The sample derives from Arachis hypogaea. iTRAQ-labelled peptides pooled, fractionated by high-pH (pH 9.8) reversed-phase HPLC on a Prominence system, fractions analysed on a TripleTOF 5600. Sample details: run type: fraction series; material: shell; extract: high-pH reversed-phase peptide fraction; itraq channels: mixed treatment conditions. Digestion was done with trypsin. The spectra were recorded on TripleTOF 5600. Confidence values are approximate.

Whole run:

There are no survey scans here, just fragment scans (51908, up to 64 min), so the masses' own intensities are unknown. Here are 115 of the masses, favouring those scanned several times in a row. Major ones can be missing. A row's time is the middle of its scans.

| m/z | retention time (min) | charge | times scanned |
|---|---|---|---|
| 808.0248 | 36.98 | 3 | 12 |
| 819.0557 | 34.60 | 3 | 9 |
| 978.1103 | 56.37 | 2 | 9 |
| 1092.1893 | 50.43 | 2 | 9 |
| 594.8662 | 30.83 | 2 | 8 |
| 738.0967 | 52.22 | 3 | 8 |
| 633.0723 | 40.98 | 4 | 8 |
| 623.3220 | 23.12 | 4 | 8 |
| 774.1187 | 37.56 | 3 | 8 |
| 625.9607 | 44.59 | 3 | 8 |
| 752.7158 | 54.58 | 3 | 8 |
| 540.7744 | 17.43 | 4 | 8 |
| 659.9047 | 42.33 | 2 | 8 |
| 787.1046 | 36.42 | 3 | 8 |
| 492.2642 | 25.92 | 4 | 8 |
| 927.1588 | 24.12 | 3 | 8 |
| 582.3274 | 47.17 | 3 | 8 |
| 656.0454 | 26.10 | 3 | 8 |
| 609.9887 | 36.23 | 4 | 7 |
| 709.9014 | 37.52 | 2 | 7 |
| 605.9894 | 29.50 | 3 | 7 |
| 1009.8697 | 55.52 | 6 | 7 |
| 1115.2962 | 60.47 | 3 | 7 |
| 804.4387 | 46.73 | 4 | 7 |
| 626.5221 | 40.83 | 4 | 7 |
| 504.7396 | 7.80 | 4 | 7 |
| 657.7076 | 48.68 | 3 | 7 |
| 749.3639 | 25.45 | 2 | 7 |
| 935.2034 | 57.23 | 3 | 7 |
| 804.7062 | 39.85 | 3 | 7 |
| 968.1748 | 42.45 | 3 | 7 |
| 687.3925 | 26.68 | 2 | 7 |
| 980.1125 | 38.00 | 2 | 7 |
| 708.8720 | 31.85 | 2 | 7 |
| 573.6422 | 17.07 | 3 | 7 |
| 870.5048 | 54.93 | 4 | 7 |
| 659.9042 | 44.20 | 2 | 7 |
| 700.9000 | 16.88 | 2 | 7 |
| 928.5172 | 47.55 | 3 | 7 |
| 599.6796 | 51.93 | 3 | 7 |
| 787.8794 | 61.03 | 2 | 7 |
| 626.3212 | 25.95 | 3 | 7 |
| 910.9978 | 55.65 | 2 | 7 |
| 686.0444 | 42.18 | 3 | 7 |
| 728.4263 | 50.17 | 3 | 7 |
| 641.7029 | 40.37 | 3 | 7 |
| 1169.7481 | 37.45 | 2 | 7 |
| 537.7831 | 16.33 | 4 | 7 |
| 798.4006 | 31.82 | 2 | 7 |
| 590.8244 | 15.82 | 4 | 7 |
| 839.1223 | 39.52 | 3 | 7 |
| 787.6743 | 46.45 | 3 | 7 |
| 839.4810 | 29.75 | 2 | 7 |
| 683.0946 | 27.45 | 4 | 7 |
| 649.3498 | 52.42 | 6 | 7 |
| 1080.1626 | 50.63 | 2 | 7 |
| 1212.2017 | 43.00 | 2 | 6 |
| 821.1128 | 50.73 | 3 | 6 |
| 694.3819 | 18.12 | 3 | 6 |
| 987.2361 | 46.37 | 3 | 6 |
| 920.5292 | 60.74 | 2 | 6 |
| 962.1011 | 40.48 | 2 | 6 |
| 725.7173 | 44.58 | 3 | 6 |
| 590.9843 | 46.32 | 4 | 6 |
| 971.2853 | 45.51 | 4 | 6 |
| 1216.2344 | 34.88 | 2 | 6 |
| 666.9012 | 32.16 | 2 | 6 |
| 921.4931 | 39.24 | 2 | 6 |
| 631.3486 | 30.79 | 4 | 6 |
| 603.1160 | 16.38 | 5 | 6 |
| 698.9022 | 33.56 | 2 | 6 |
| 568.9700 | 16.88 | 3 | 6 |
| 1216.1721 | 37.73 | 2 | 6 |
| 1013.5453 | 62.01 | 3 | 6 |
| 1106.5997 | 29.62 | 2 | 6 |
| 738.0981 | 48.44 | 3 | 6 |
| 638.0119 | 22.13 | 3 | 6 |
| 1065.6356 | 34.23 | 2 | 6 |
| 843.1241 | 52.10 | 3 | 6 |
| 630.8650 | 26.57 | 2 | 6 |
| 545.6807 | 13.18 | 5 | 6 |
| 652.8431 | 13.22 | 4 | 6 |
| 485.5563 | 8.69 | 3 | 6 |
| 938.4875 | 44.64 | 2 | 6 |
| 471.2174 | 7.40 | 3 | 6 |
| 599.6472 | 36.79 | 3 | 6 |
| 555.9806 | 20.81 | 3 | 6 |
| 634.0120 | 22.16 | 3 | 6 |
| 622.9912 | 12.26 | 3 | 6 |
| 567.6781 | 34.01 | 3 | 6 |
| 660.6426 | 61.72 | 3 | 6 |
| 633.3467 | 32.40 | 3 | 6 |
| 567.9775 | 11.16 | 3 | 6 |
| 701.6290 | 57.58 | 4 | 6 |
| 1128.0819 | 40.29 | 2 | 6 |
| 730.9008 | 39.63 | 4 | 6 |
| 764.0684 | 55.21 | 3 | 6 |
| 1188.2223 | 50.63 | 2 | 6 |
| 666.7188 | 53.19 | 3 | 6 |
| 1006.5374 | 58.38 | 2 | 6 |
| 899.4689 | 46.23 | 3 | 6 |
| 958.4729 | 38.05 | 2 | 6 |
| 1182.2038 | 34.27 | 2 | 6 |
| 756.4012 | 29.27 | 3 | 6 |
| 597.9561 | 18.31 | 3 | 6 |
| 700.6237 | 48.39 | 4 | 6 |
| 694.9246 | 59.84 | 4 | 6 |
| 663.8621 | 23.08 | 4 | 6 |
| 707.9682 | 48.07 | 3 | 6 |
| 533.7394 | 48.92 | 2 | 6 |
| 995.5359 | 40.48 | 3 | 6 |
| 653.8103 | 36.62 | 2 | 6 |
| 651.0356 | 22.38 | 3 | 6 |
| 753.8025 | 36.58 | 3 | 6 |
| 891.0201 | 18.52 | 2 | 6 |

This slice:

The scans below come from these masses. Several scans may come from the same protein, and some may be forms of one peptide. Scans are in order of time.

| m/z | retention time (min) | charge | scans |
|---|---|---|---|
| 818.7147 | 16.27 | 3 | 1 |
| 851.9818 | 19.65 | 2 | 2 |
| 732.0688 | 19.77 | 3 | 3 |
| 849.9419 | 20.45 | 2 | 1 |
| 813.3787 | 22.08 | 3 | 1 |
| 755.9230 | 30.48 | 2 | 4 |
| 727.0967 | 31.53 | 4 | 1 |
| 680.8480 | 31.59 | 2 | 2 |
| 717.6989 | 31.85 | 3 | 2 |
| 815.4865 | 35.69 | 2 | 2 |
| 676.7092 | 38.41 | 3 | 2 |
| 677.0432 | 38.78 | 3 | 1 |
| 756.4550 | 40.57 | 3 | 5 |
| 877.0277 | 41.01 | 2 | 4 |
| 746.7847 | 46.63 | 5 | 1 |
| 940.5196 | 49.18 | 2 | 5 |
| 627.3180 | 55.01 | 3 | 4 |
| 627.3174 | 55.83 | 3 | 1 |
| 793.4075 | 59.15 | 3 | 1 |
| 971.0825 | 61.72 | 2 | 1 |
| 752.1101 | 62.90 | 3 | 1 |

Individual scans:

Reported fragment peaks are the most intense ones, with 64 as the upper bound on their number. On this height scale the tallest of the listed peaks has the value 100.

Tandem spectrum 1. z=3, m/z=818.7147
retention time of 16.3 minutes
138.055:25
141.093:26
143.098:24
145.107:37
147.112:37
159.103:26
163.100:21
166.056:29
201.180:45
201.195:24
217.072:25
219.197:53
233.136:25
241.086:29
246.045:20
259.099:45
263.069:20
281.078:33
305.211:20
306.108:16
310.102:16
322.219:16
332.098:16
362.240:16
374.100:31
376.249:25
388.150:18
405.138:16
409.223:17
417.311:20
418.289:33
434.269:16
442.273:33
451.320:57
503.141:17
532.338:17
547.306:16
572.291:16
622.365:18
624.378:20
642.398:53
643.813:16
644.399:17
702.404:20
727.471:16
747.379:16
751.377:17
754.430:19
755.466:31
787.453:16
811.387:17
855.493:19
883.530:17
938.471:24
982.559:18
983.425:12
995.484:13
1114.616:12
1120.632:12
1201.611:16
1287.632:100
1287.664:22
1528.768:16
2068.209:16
Putative peptide: [+304.2054]-LSHLQSSDDIQEEEEEDM[+15.9949] (prob. 90%)
Source protein: Uncharacterized protein (Ahy_A01g000485, A0A445EKM8)
Fragment ions: 166.056 y1; 281.078 y2; 418.289 b1; 642.398 b3; 755.466 b4; 883.530 b5; 442.273 b5++; 1287.664 b9; 1528.768 b11; 263.069 y2-H2O; 624.378 b3-H2O; 727.471 a4; 305.211 cleaved tag

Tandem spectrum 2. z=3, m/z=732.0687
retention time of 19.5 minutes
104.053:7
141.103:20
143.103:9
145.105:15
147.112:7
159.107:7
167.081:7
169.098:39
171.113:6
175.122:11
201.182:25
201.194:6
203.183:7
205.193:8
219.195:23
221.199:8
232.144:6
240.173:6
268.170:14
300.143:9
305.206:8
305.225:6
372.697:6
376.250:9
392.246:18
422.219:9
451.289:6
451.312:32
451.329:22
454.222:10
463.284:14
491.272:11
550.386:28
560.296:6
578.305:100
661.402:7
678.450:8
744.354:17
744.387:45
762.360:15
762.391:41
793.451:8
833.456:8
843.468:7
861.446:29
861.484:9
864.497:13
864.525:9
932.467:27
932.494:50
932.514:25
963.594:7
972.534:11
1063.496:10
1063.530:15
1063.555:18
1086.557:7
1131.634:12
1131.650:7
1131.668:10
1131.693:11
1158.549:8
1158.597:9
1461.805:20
Putative peptide: [+304.2054]-SADPSVAMPAVADQVK[+304.2054] (prob. 99%)
Source protein: glutamate--tRNA ligase (DS421_19g650110, A0A6B9V668)
Fragment ions: 451.312 y1; 550.386 y2; 678.450 y3; 864.497 y5; 963.594 y6; 1131.668 y8; 392.246 b1; 463.284 b2; 578.305 b3; 762.391 b5; 861.446 b6; 932.494 b7; 1063.530 b8; 560.296 b3-H2O; 744.387 b5-H2O; 843.468 b6-H2O; 141.103 internal-PA-CO; 169.098 internal-PA; 171.113 internal-VA; 104.053 imm(M)

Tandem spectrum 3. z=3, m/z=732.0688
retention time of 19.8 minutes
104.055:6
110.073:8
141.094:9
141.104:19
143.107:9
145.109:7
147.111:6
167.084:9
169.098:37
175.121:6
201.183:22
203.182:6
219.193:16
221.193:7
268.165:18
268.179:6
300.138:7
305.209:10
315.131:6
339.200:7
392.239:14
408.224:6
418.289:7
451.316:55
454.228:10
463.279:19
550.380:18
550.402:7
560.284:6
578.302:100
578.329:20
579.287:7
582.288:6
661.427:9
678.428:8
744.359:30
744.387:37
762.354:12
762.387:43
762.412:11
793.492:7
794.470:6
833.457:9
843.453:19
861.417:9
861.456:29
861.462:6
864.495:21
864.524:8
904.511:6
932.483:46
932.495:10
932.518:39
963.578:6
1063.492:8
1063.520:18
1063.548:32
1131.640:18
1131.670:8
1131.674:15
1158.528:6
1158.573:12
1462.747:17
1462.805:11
Same precursor as scan 2 and at about the same time. Shared peaks include that scan's b6, b7, b8, y1, y2, y5, y6 and y8.
Putative peptide: [+304.2054]-SADPSVAMPAVADQVK[+304.2054] (prob. 99%)
Source protein: glutamate--tRNA ligase (DS421_19g650110, A0A6B9V668)
Fragment ions: 451.316 y1; 550.380 y2; 678.428 y3; 864.495 y5; 963.578 y6; 1131.670 y8; 392.239 b1; 463.279 b2; 578.302 b3; 762.387 b5; 861.462 b6; 932.495 b7; 1063.548 b8; 661.427 y3-NH3; 744.387 b5-H2O; 843.453 b6-H2O; 833.457 a6; 268.165 internal-PAV; 300.138 internal-AMP; 315.131 internal-ADQ; 339.200 internal-PAVA; 454.228 internal-PAVAD; 582.288 internal-PAVADQ; 104.055 imm(M); 305.209 cleaved tag

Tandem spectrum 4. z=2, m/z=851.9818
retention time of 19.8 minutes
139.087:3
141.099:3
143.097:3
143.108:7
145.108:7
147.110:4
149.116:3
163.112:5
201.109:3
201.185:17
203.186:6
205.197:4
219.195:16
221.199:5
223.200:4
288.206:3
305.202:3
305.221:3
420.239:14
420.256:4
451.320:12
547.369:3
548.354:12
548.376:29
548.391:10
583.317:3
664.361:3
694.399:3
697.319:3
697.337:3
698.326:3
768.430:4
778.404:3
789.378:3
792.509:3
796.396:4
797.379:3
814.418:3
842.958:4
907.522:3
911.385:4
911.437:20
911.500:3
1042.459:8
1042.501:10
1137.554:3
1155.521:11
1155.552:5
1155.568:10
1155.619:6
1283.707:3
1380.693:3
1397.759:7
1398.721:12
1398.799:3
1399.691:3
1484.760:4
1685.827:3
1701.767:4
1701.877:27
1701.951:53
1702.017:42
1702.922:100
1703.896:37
Putative peptide: [+304.2054]-DYNVDMIPK[+304.2054] (prob. 99%)
Source protein: Guanosine nucleotide diphosphate dissociation inhibitor (Ahy_B03g062363, A0A444ZU42)
Fragment ions: 451.320 y1; 548.376 y2; 792.509 y4; 907.522 y5; 1283.707 y8; 420.239 b1; 697.337 b3; 911.437 b5; 1042.501 b6; 1155.568 b7; 778.404 b4-H2O; 1137.554 b7-H2O; 842.958 precursor-H2O++

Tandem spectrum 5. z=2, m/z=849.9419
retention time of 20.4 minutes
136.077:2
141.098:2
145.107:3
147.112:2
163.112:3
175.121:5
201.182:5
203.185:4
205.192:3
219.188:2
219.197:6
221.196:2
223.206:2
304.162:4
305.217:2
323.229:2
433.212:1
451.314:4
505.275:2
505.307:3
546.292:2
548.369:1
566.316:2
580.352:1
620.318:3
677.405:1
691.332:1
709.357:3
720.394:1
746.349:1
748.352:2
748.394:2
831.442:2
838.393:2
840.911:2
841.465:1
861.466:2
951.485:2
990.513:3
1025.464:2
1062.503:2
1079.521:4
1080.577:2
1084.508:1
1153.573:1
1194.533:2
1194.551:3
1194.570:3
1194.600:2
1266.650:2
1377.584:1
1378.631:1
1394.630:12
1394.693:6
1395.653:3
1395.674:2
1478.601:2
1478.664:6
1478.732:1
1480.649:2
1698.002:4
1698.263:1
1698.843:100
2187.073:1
Putative peptide: unknown

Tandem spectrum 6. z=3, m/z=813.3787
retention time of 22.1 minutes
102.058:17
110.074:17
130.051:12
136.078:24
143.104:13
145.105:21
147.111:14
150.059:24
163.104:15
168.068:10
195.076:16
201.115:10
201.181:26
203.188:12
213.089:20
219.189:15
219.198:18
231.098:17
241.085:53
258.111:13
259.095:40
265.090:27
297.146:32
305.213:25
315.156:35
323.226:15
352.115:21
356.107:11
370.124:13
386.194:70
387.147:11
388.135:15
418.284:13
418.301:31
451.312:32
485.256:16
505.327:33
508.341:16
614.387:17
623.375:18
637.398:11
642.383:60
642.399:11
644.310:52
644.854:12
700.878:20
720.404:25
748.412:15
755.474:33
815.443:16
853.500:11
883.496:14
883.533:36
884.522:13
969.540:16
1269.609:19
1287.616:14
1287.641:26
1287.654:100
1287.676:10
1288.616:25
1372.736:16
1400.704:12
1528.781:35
Compared with scan 1, this peptide measures about 16.01 Da lighter. Shared peaks include scan 1's b3, b4, b5, b9 and b11.
Putative peptide: [+304.2054]-LSHLQSSDDIQEEEEEDM (prob. 99%)
Source protein: Uncharacterized protein (Ahy_A01g000485, A0A445EKM8)
Fragment ions: 150.059 y1; 265.090 y2; 418.301 b1; 505.327 b2; 642.383 b3; 755.474 b4; 883.533 b5; 1287.654 b9; 700.878 b10++; 1528.781 b11; 614.387 a3; 370.124 internal-EEE-H2O; 388.135 internal-EEE; 110.074 imm(H); 305.213 cleaved tag

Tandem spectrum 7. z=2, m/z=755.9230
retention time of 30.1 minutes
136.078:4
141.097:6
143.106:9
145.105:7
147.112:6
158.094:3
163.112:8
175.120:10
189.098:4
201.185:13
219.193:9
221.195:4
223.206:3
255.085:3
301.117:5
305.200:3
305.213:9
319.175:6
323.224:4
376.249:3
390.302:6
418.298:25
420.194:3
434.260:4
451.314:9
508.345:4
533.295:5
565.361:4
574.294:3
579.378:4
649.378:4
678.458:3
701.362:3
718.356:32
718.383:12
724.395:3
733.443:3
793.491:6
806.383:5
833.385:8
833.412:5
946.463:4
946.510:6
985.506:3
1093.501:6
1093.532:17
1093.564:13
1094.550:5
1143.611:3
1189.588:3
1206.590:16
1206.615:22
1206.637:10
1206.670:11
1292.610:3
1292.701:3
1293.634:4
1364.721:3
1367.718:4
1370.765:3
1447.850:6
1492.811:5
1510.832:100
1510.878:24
Putative peptide: [+304.2054]-IFIDGQLMNR (prob. 99%)
Source protein: phosphoribosylformylglycinamidine synthase (Ahy_A08g040231, A0A445BYL8)
Fragment ions: 175.120 y1; 420.194 y3; 533.295 y4; 718.356 y6; 833.385 y7; 946.463 y8; 1093.532 y9; 418.298 b1; 565.361 b2; 678.458 b3; 793.491 b4; 158.094 y1-NH3; 390.302 a1; 1510.832 precursor

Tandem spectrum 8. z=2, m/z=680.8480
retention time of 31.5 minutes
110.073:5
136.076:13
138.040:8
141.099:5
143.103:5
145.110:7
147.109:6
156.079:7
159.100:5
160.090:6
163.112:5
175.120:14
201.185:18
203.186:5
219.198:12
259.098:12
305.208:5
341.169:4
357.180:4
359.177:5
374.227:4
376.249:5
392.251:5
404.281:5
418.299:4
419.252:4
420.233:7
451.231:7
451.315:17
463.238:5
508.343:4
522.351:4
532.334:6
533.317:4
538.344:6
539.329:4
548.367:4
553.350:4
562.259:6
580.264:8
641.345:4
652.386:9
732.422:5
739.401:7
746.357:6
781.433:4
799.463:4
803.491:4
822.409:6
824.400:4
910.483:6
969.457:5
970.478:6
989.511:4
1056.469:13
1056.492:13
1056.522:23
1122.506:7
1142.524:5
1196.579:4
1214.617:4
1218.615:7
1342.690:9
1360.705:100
Putative peptide: [+304.2054]-SFLEEFER (prob. 90%)
Source protein: Uncharacterized protein (Ahy_A01g000485, A0A445EKM8)
Fragment ions: 175.120 y1; 451.231 y3; 580.264 y4; 822.409 y6; 969.457 y7; 392.251 b1; 652.386 b3; 781.433 b4; 910.483 b5; 562.259 y4-H2O; 1360.705 precursor

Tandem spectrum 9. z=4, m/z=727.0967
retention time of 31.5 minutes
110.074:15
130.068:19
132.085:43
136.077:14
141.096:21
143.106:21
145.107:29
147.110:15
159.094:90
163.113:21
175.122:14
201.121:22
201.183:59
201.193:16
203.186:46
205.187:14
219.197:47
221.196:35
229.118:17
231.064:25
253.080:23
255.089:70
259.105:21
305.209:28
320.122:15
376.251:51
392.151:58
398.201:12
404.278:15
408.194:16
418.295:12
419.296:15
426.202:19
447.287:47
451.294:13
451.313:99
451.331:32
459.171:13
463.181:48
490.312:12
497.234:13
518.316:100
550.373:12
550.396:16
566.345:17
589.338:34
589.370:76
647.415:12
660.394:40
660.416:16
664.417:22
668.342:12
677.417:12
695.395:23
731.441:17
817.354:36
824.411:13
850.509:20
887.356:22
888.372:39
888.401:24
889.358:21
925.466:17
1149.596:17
Putative peptide: [+304.2054]-AAAAAADDDDLDLFGDETEEDK[+304.2054] (prob. 90%)
Source protein: Translation elongation factor EF1B beta/delta subunit guanine nucleotide exchange domain-containing protein (Ahy_B03g068326, A0A445A9D0)
Fragment ions: 451.313 y1; 566.345 y2; 695.395 y3; 925.466 y5; 376.251 b1; 447.287 b2; 518.316 b3; 589.370 b4; 660.394 b5; 731.441 b6; 419.296 a2; 320.122 internal-FGD; 459.171 internal-DDDL

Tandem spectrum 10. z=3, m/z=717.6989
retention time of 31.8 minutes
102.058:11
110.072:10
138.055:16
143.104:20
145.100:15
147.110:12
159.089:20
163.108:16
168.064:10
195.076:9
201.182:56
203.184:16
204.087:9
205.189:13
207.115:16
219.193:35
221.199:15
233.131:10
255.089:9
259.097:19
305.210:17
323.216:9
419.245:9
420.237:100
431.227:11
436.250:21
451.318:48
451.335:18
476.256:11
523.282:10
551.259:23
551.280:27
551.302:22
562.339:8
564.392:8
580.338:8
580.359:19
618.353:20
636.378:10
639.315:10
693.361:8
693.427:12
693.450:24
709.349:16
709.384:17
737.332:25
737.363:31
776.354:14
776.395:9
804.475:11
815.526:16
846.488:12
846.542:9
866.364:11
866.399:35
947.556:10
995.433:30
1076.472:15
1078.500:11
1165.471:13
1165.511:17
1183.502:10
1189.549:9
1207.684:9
Putative peptide: [+304.2054]-DMWEETSFQLEK[+304.2054] (prob. 99%)
Source protein: phosphoribosylformylglycinamidine synthase (Ahy_A08g040231, A0A445BYL8)
Fragment ions: 451.318 y1; 580.359 y2; 693.450 y3; 420.237 b1; 551.280 b2; 737.363 b3; 866.399 b4; 995.433 b5; 1183.502 b7; 804.475 y4-NH3; 1078.500 b6-H2O; 1165.511 b7-H2O; 523.282 a2; 159.089 imm(W); 305.210 cleaved tag

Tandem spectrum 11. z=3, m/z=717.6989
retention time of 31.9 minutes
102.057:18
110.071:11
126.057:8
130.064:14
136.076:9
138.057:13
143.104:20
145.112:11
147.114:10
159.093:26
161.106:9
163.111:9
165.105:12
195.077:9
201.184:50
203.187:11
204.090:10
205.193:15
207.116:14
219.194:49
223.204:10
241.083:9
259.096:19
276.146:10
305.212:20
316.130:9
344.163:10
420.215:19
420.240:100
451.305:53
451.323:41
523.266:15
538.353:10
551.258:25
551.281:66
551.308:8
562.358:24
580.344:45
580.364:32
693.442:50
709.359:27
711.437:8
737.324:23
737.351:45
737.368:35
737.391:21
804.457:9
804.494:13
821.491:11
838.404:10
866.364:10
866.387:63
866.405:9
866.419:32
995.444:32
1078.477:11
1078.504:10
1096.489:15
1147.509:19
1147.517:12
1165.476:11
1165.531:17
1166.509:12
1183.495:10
The same precursor as scan 10 and at about the same time. The peaks in common include scan 10's b1, b2, b3, b4, b5, y1, y2 and y3.
Putative peptide: [+304.2054]-DMWEETSFQLEK[+304.2054] (prob. 99%)
Source protein: phosphoribosylformylglycinamidine synthase (Ahy_A08g040231, A0A445BYL8)
Fragment ions: 451.323 y1; 580.364 y2; 693.442 y3; 821.491 y4; 866.419 y11++; 420.240 b1; 551.281 b2; 737.368 b3; 866.405 b4; 995.444 b5; 1096.489 b6; 562.358 y2-H2O; 1078.477 b6-H2O; 1165.531 b7-H2O; 709.359 a3; 838.404 a4; 102.057 imm(E); 159.093 imm(W); 305.212 cleaved tag

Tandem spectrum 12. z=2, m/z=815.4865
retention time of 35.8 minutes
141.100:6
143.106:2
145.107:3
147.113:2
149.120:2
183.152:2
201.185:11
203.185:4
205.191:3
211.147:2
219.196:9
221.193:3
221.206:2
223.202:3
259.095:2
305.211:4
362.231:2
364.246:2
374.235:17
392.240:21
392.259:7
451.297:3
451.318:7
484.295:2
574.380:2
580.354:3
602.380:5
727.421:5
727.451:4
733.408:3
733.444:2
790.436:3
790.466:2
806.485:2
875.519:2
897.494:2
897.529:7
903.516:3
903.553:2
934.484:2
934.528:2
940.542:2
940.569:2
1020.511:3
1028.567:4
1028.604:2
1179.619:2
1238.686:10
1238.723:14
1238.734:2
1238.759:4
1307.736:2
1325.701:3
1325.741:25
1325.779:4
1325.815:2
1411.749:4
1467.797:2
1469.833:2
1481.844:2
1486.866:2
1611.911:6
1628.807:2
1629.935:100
Putative peptide: [+304.2054]-SPLMGLFEK[+304.2054] (prob. 99%)
Source protein: Guanosine nucleotide diphosphate dissociation inhibitor (Ahy_B03g062363, A0A444ZU42)
Fragment ions: 451.318 y1; 580.354 y2; 727.421 y3; 897.529 y5; 1028.567 y6; 1238.723 y8; 392.240 b1; 602.380 b3; 733.408 b4; 790.436 b5; 903.516 b6; 1179.619 b8; 364.246 a1; 574.380 a3; 875.519 a6; 1629.935 precursor; 305.211 cleaved tag

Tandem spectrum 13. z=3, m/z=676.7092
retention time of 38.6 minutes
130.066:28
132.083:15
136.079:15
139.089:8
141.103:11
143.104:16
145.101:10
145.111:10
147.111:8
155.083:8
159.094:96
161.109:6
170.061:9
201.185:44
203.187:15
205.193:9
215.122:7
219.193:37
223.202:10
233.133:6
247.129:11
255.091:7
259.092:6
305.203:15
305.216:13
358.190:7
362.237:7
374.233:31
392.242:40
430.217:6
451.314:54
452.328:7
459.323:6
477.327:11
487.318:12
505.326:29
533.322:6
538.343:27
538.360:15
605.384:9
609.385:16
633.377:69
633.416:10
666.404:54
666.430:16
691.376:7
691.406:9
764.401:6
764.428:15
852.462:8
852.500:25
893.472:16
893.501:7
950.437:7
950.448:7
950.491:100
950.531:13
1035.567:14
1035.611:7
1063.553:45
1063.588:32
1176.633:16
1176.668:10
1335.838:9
Putative peptide: [+304.2054]-SIQMEGLLWGASK[+304.2054] (prob. 99%)
Source protein: Translation elongation factor EF1B beta/delta subunit guanine nucleotide exchange domain-containing protein (Ahy_B03g068326, A0A445A9D0)
Fragment ions: 451.314 y1; 538.343 y2; 609.385 y3; 305.203 y3++; 666.404 y4; 852.500 y5; 392.242 b1; 505.326 b2; 633.377 b3; 764.428 b4; 893.472 b5; 950.491 b6; 1063.588 b7; 1176.668 b8; 487.318 b2-H2O; 477.327 a2; 605.384 a3; 159.094 imm(W)

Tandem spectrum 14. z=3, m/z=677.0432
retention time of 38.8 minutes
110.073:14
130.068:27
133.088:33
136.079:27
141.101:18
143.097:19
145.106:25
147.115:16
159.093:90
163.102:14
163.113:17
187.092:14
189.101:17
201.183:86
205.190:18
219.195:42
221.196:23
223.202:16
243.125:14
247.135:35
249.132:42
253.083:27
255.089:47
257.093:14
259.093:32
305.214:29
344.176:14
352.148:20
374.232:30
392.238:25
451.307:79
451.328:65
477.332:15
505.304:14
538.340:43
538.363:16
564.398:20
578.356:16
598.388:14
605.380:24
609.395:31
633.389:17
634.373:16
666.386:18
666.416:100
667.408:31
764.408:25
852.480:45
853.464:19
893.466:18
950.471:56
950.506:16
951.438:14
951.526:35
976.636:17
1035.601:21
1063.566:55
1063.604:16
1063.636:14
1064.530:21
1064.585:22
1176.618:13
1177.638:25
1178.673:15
Putative peptide: [+304.2054]-SIQMEGLLWGASK[+304.2054] picked at isotope +1 (prob. 80%)
Source protein: Translation elongation factor EF1B beta/delta subunit guanine nucleotide exchange domain-containing protein (Ahy_B03g068326, A0A445A9D0), if the peptide is right
Fragment ions: 451.307 y1; 538.340 y2; 609.395 y3; 666.416 y4; 852.480 y5; 392.238 b1; 633.389 b3; 893.466 b5; 950.506 b6; 1063.566 b7; 477.332 a2; 605.380 a3; 159.093 imm(W)

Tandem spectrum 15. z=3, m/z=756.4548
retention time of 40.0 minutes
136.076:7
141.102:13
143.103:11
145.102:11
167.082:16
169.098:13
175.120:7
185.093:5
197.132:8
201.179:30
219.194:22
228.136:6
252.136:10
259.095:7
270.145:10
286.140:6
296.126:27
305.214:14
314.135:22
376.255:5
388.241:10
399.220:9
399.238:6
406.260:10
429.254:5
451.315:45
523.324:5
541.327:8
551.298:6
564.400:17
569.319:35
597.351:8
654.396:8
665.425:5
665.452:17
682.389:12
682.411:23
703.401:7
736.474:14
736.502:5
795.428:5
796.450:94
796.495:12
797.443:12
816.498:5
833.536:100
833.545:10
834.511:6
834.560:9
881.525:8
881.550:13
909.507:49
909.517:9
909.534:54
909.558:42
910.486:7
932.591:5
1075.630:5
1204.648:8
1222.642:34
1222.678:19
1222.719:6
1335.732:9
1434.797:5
Putative peptide: [+304.2054]-TYLNLPSEIVPATLK[+304.2054] (prob. 99%)
Source protein: Plectin/eS10 N-terminal domain-containing protein (Ahy_A03g012680, A0A445DU58)
Fragment ions: 451.315 y1; 564.400 y2; 665.452 y3; 736.474 y4; 833.536 y5; 932.591 y6; 406.260 b1; 569.319 b2; 682.411 b3; 796.450 b4; 909.534 b5; 1222.678 b8; 1335.732 b9; 1434.797 b10; 816.498 y5-NH3; 1075.630 b7-H2O; 1204.648 b8-H2O; 541.327 a2; 141.102 internal-PA-CO; 167.082 internal-PS-H2O; 169.098 internal-PA; 185.093 internal-PS; 270.145 internal-PAT; 314.135 internal-PSE; 136.076 imm(Y); 305.214 cleaved tag

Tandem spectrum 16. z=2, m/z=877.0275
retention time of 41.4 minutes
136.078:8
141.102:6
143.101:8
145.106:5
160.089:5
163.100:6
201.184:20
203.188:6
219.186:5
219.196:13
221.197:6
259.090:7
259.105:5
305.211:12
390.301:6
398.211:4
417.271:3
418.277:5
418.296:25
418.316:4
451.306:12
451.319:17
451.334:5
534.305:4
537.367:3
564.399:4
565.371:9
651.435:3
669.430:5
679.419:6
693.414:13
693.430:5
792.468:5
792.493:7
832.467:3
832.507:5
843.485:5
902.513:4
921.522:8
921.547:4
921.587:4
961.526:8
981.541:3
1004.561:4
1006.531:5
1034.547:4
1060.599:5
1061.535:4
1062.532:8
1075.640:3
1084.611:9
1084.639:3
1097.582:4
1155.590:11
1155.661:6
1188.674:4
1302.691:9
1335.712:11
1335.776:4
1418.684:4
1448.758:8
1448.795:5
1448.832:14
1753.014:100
Putative peptide: [+304.2054]-LFQVEYAFK[+304.2054] (prob. 99%)
Source protein: Proteasome subunit alpha type (Ahy_A01g004655, A0A445ANY1)
Fragment ions: 451.319 y1; 669.430 y3; 961.526 y5; 1060.599 y6; 1188.674 y7; 1335.712 y8; 418.296 b1; 565.371 b2; 693.430 b3; 792.493 b4; 921.522 b5; 1084.611 b6; 1302.691 b8; 390.301 a1; 537.367 a2; 1753.014 precursor; 136.078 imm(Y); 305.211 cleaved tag

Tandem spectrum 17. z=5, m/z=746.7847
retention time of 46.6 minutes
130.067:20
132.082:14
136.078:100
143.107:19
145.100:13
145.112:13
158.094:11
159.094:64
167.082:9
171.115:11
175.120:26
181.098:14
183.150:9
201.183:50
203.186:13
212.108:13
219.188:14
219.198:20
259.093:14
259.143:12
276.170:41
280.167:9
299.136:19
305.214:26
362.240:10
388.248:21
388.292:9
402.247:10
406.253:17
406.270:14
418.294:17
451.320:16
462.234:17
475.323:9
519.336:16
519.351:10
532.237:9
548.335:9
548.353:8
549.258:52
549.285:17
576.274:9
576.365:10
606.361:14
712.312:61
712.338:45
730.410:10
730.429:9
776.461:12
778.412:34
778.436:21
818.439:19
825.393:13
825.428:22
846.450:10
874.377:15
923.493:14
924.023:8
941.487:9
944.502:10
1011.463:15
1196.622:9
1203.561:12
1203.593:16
Putative peptide: [+304.2054]-TIGSDYFDK[+304.2054]PLPNSPTVYDWLYSGETR (prob. 90%)
Source protein: Auxin-repressed protein (Ahy_A03g011537, A0A445DR17)
Fragment ions: 175.120 y1; 276.170 y2; 462.234 y4; 549.258 y5; 712.338 y6; 825.428 y7; 406.253 b1; 519.351 b2; 576.365 b3; 778.436 b5; 941.487 b6; 1203.593 b8; 818.439 b9++; 158.094 y1-NH3; 259.143 y2-NH3; 532.237 y5-NH3; 923.493 b6-H2O; 171.115 internal-IG; 299.136 internal-PNS; 548.335 internal-DK[+304.2054]; 136.078 imm(Y); 159.094 imm(W); 305.214 cleaved tag

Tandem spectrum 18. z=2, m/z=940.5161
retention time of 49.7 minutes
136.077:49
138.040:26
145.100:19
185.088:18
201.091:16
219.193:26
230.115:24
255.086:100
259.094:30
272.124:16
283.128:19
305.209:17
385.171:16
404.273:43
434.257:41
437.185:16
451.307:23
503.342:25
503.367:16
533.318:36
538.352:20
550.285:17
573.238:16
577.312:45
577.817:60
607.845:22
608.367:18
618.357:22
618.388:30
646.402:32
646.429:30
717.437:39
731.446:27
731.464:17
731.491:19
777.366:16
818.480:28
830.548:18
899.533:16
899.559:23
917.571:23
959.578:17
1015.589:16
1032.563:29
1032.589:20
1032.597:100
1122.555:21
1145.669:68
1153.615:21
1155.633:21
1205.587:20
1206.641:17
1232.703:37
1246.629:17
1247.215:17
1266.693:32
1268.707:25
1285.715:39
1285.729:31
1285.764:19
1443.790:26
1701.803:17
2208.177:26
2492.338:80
Putative peptide: [+304.2054]-VVDLSVDLSAASAAEE (prob. 99%)
Source protein: Guanosine nucleotide diphosphate dissociation inhibitor (Ahy_B03g062363, A0A444ZU42)
Fragment ions: 404.273 b1; 503.342 b2; 618.388 b3; 731.464 b4; 818.480 b5; 917.571 b6; 1032.589 b7; 1145.669 b8; 1232.703 b9; 259.094 y2-H2O; 899.559 b6-H2O; 1285.729 b10-H2O; 1443.790 b12-H2O; 230.115 internal-SAA; 272.124 internal-AAE

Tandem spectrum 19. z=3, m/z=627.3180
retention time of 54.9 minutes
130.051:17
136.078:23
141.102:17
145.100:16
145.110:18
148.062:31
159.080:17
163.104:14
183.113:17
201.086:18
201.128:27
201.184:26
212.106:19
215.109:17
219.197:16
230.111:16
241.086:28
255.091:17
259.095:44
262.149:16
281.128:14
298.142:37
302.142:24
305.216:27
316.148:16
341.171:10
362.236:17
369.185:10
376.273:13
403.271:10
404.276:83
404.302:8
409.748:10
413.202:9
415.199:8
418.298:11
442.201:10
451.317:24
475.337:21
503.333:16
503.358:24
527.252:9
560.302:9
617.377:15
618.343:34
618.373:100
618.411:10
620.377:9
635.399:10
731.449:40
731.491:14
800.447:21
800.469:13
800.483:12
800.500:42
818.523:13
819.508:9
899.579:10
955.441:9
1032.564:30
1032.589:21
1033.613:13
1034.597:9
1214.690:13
The same neutral mass as scan 18, in a different charge state, but 5 min later. The peaks in common include scan 18's b1, b3, b4 and b7.
Putative peptide: [+304.2054]-VVDLSVDLSAASAAEE (prob. 90%)
Source protein: Guanosine nucleotide diphosphate dissociation inhibitor (Ahy_B03g062363, A0A444ZU42)
Fragment ions: 148.062 y1; 404.276 b1; 503.358 b2; 618.373 b3; 731.449 b4; 1032.589 b7; 130.051 y1-H2O; 259.095 y2-H2O; 800.483 b5-H2O; 1214.690 b9-H2O; 230.111 internal-SAA; 298.142 internal-DLS-H2O; 316.148 internal-DLS

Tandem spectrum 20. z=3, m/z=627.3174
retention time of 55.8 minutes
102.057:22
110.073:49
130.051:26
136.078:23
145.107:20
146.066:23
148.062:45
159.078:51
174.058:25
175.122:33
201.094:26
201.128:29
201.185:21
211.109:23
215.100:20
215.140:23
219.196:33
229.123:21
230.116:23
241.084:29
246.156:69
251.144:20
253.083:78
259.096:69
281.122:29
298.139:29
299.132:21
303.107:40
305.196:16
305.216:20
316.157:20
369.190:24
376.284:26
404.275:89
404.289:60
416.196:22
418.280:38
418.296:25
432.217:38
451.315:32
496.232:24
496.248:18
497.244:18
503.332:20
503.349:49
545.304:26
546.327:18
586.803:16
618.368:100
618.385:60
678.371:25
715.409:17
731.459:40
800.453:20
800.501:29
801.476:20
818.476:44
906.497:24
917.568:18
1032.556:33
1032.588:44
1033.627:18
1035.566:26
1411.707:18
The same precursor as scan 19. Recurring here: that scan's b1, b2, b3, b4, b7 and y1.
Putative peptide: [+304.2054]-VVDLSVDLSAASAAEE (prob. 90%)
Source protein: Guanosine nucleotide diphosphate dissociation inhibitor (Ahy_B03g062363, A0A444ZU42)
Fragment ions: 148.062 y1; 404.275 b1; 503.349 b2; 618.385 b3; 731.459 b4; 917.568 b6; 1032.588 b7; 130.051 y1-H2O; 259.096 y2-H2O; 376.284 a1; 230.116 internal-SAA

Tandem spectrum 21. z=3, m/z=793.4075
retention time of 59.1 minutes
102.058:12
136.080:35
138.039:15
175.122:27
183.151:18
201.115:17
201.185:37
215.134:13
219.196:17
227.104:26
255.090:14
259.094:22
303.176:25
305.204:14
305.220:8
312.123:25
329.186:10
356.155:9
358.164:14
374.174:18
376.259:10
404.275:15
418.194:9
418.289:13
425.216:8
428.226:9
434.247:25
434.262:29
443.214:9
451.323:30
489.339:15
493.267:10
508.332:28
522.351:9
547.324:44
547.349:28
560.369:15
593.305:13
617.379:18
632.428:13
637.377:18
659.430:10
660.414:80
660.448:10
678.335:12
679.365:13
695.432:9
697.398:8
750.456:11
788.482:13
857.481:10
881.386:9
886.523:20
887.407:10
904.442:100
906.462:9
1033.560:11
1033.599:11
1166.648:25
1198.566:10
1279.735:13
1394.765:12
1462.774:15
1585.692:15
Putative peptide: [+304.2054]-ELIPEFFYMPEFLENR (prob. 98%)
Source protein: BEACH domain-containing protein (Ahy_A02g008821, A0A445EF80)
Fragment ions: 175.122 y1; 904.442 y7; 1198.566 y9; 434.262 b1; 547.349 b2; 660.414 b3; 886.523 b5; 1033.599 b6; 632.428 a3; 374.174 internal-PEF; 136.080 imm(Y)

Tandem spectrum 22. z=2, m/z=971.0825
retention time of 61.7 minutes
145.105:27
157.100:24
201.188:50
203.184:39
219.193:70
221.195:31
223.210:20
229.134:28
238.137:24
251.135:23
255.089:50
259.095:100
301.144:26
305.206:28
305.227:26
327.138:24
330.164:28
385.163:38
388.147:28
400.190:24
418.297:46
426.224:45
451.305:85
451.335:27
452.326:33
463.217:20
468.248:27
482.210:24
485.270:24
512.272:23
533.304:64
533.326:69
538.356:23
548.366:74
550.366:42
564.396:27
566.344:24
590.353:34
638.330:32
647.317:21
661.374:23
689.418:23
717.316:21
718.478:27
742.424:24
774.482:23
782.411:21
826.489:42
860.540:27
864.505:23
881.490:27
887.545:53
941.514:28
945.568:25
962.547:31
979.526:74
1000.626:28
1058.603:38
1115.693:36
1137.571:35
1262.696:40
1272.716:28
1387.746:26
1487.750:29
Putative peptide: [+304.2054]-IN[+0.9840]QLIIDFLDK[+304.2054] (prob. 80%)
Source protein: AB hydrolase-1 domain-containing protein (Ahy_B03g066876, A0A445A5E1), if the peptide is right
Fragment ions: 566.344 y2; 826.489 y4; 941.514 y5; 418.297 b1; 533.326 b2; 661.374 b3; 887.545 b5; 1000.626 b6; 1262.696 b8; 962.547 precursor-NH3++

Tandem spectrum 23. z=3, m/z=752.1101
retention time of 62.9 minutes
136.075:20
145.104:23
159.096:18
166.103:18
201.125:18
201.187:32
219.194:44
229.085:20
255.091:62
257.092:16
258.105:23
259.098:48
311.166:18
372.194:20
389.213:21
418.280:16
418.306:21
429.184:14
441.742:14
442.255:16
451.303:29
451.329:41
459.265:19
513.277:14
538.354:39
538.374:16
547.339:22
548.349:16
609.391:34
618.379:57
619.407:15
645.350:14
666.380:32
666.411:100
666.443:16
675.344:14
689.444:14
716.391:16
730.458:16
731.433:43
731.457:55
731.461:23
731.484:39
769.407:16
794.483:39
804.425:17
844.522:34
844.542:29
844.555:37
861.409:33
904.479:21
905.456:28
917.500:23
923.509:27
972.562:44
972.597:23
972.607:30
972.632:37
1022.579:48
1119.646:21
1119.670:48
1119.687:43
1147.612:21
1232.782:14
Putative peptide: [+304.2054]-IEALIQFIVEQGASK[+304.2054] (prob. 99%)
Source protein: glutamate--tRNA ligase (DS421_19g650110, A0A6B9V668)
Fragment ions: 538.354 y2; 609.391 y3; 666.411 y4; 794.483 y5; 923.509 y6; 1022.579 y7; 547.339 b2; 618.379 b3; 731.461 b4; 844.542 b5; 972.607 b6; 1119.670 b7

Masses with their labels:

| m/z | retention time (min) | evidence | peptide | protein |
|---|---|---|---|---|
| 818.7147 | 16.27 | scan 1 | [+304.2054]-LSHLQSSDDIQEEEEEDM[+15.9949] | Uncharacterized protein (A0A445EKM8) |
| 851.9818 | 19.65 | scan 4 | [+304.2054]-DYNVDMIPK[+304.2054] | Guanosine nucleotide diphosphate dissociation inhibitor (A0A444ZU42) |
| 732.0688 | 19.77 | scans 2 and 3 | [+304.2054]-SADPSVAMPAVADQVK[+304.2054] | glutamate--tRNA ligase (A0A6B9V668) |
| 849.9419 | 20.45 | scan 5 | unknown | - |
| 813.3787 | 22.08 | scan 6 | [+304.2054]-LSHLQSSDDIQEEEEEDM | Uncharacterized protein (A0A445EKM8) |
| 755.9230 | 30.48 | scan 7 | [+304.2054]-IFIDGQLMNR | phosphoribosylformylglycinamidine synthase (A0A445BYL8) |
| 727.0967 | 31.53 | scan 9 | [+304.2054]-AAAAAADDDDLDLFGDETEEDK[+304.2054] | Translation elongation factor EF1B beta/delta subunit guanine nucleotide exchange domain-containing protein (A0A445A9D0) |
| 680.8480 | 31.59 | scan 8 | [+304.2054]-SFLEEFER | Uncharacterized protein (A0A445EKM8) |
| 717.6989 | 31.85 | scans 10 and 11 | [+304.2054]-DMWEETSFQLEK[+304.2054] | phosphoribosylformylglycinamidine synthase (A0A445BYL8) |
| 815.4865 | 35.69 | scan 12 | [+304.2054]-SPLMGLFEK[+304.2054] | Guanosine nucleotide diphosphate dissociation inhibitor (A0A444ZU42) |
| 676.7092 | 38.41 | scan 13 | [+304.2054]-SIQMEGLLWGASK[+304.2054] | Translation elongation factor EF1B beta/delta subunit guanine nucleotide exchange domain-containing protein (A0A445A9D0) |
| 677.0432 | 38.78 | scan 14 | [+304.2054]-SIQMEGLLWGASK[+304.2054] picked at isotope +1 (uncertain) | Translation elongation factor EF1B beta/delta subunit guanine nucleotide exchange domain-containing protein (A0A445A9D0), if the peptide is right |
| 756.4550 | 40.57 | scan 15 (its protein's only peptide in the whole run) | [+304.2054]-TYLNLPSEIVPATLK[+304.2054] | Plectin/eS10 N-terminal domain-containing protein (A0A445DU58) (rests on one peptide) |
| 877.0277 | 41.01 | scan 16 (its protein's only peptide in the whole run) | [+304.2054]-LFQVEYAFK[+304.2054] | Proteasome subunit alpha type (A0A445ANY1) (rests on one peptide) |
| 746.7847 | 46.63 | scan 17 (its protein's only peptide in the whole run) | [+304.2054]-TIGSDYFDK[+304.2054]PLPNSPTVYDWLYSGETR | Auxin-repressed protein (A0A445DR17) (rests on one peptide) |
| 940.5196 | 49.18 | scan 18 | [+304.2054]-VVDLSVDLSAASAAEE | Guanosine nucleotide diphosphate dissociation inhibitor (A0A444ZU42) |
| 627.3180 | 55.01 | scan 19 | [+304.2054]-VVDLSVDLSAASAAEE | Guanosine nucleotide diphosphate dissociation inhibitor (A0A444ZU42) |
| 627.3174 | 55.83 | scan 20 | [+304.2054]-VVDLSVDLSAASAAEE | Guanosine nucleotide diphosphate dissociation inhibitor (A0A444ZU42) |
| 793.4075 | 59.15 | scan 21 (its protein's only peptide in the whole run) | [+304.2054]-ELIPEFFYMPEFLENR | BEACH domain-containing protein (A0A445EF80) (rests on one peptide) |
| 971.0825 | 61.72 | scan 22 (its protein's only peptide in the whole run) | [+304.2054]-IN[+0.9840]QLIIDFLDK[+304.2054] (uncertain) | AB hydrolase-1 domain-containing protein (A0A445A5E1), if the peptide is right (rests on one peptide) |
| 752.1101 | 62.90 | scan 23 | [+304.2054]-IEALIQFIVEQGASK[+304.2054] | glutamate--tRNA ligase (A0A6B9V668) |

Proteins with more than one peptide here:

- Scans 1, 6 and 8: 2 peptides of Uncharacterized protein (Ahy_A01g000485, A0A445EKM8). These scans cover residues 170-177 and 260-277 of its 277 residues.
- Scans 2, 3 and 23: 2 peptides of glutamate--tRNA ligase (DS421_19g650110, A0A6B9V668). These scans cover residues 175-190 and 488-502 of its 724 residues.
- Scans 4, 12, 18, 19 and 20: 3 peptides of Guanosine nucleotide diphosphate dissociation inhibitor (Ahy_B03g062363, A0A444ZU42). These scans cover residues 83-91, 141-149 and 442-457 of its 457 residues.
- Scans 7, 10 and 11: 2 peptides of phosphoribosylformylglycinamidine synthase (Ahy_A08g040231, A0A445BYL8). These scans cover residues 365-374 and 1125-1136 of its 1448 residues.
- Scans 9 and 13: 2 peptides of Translation elongation factor EF1B beta/delta subunit guanine nucleotide exchange domain-containing protein (Ahy_B03g068326, A0A445A9D0). These scans cover residues 92-113 and 158-170 of its 222 residues. Scan 14 may belong here too.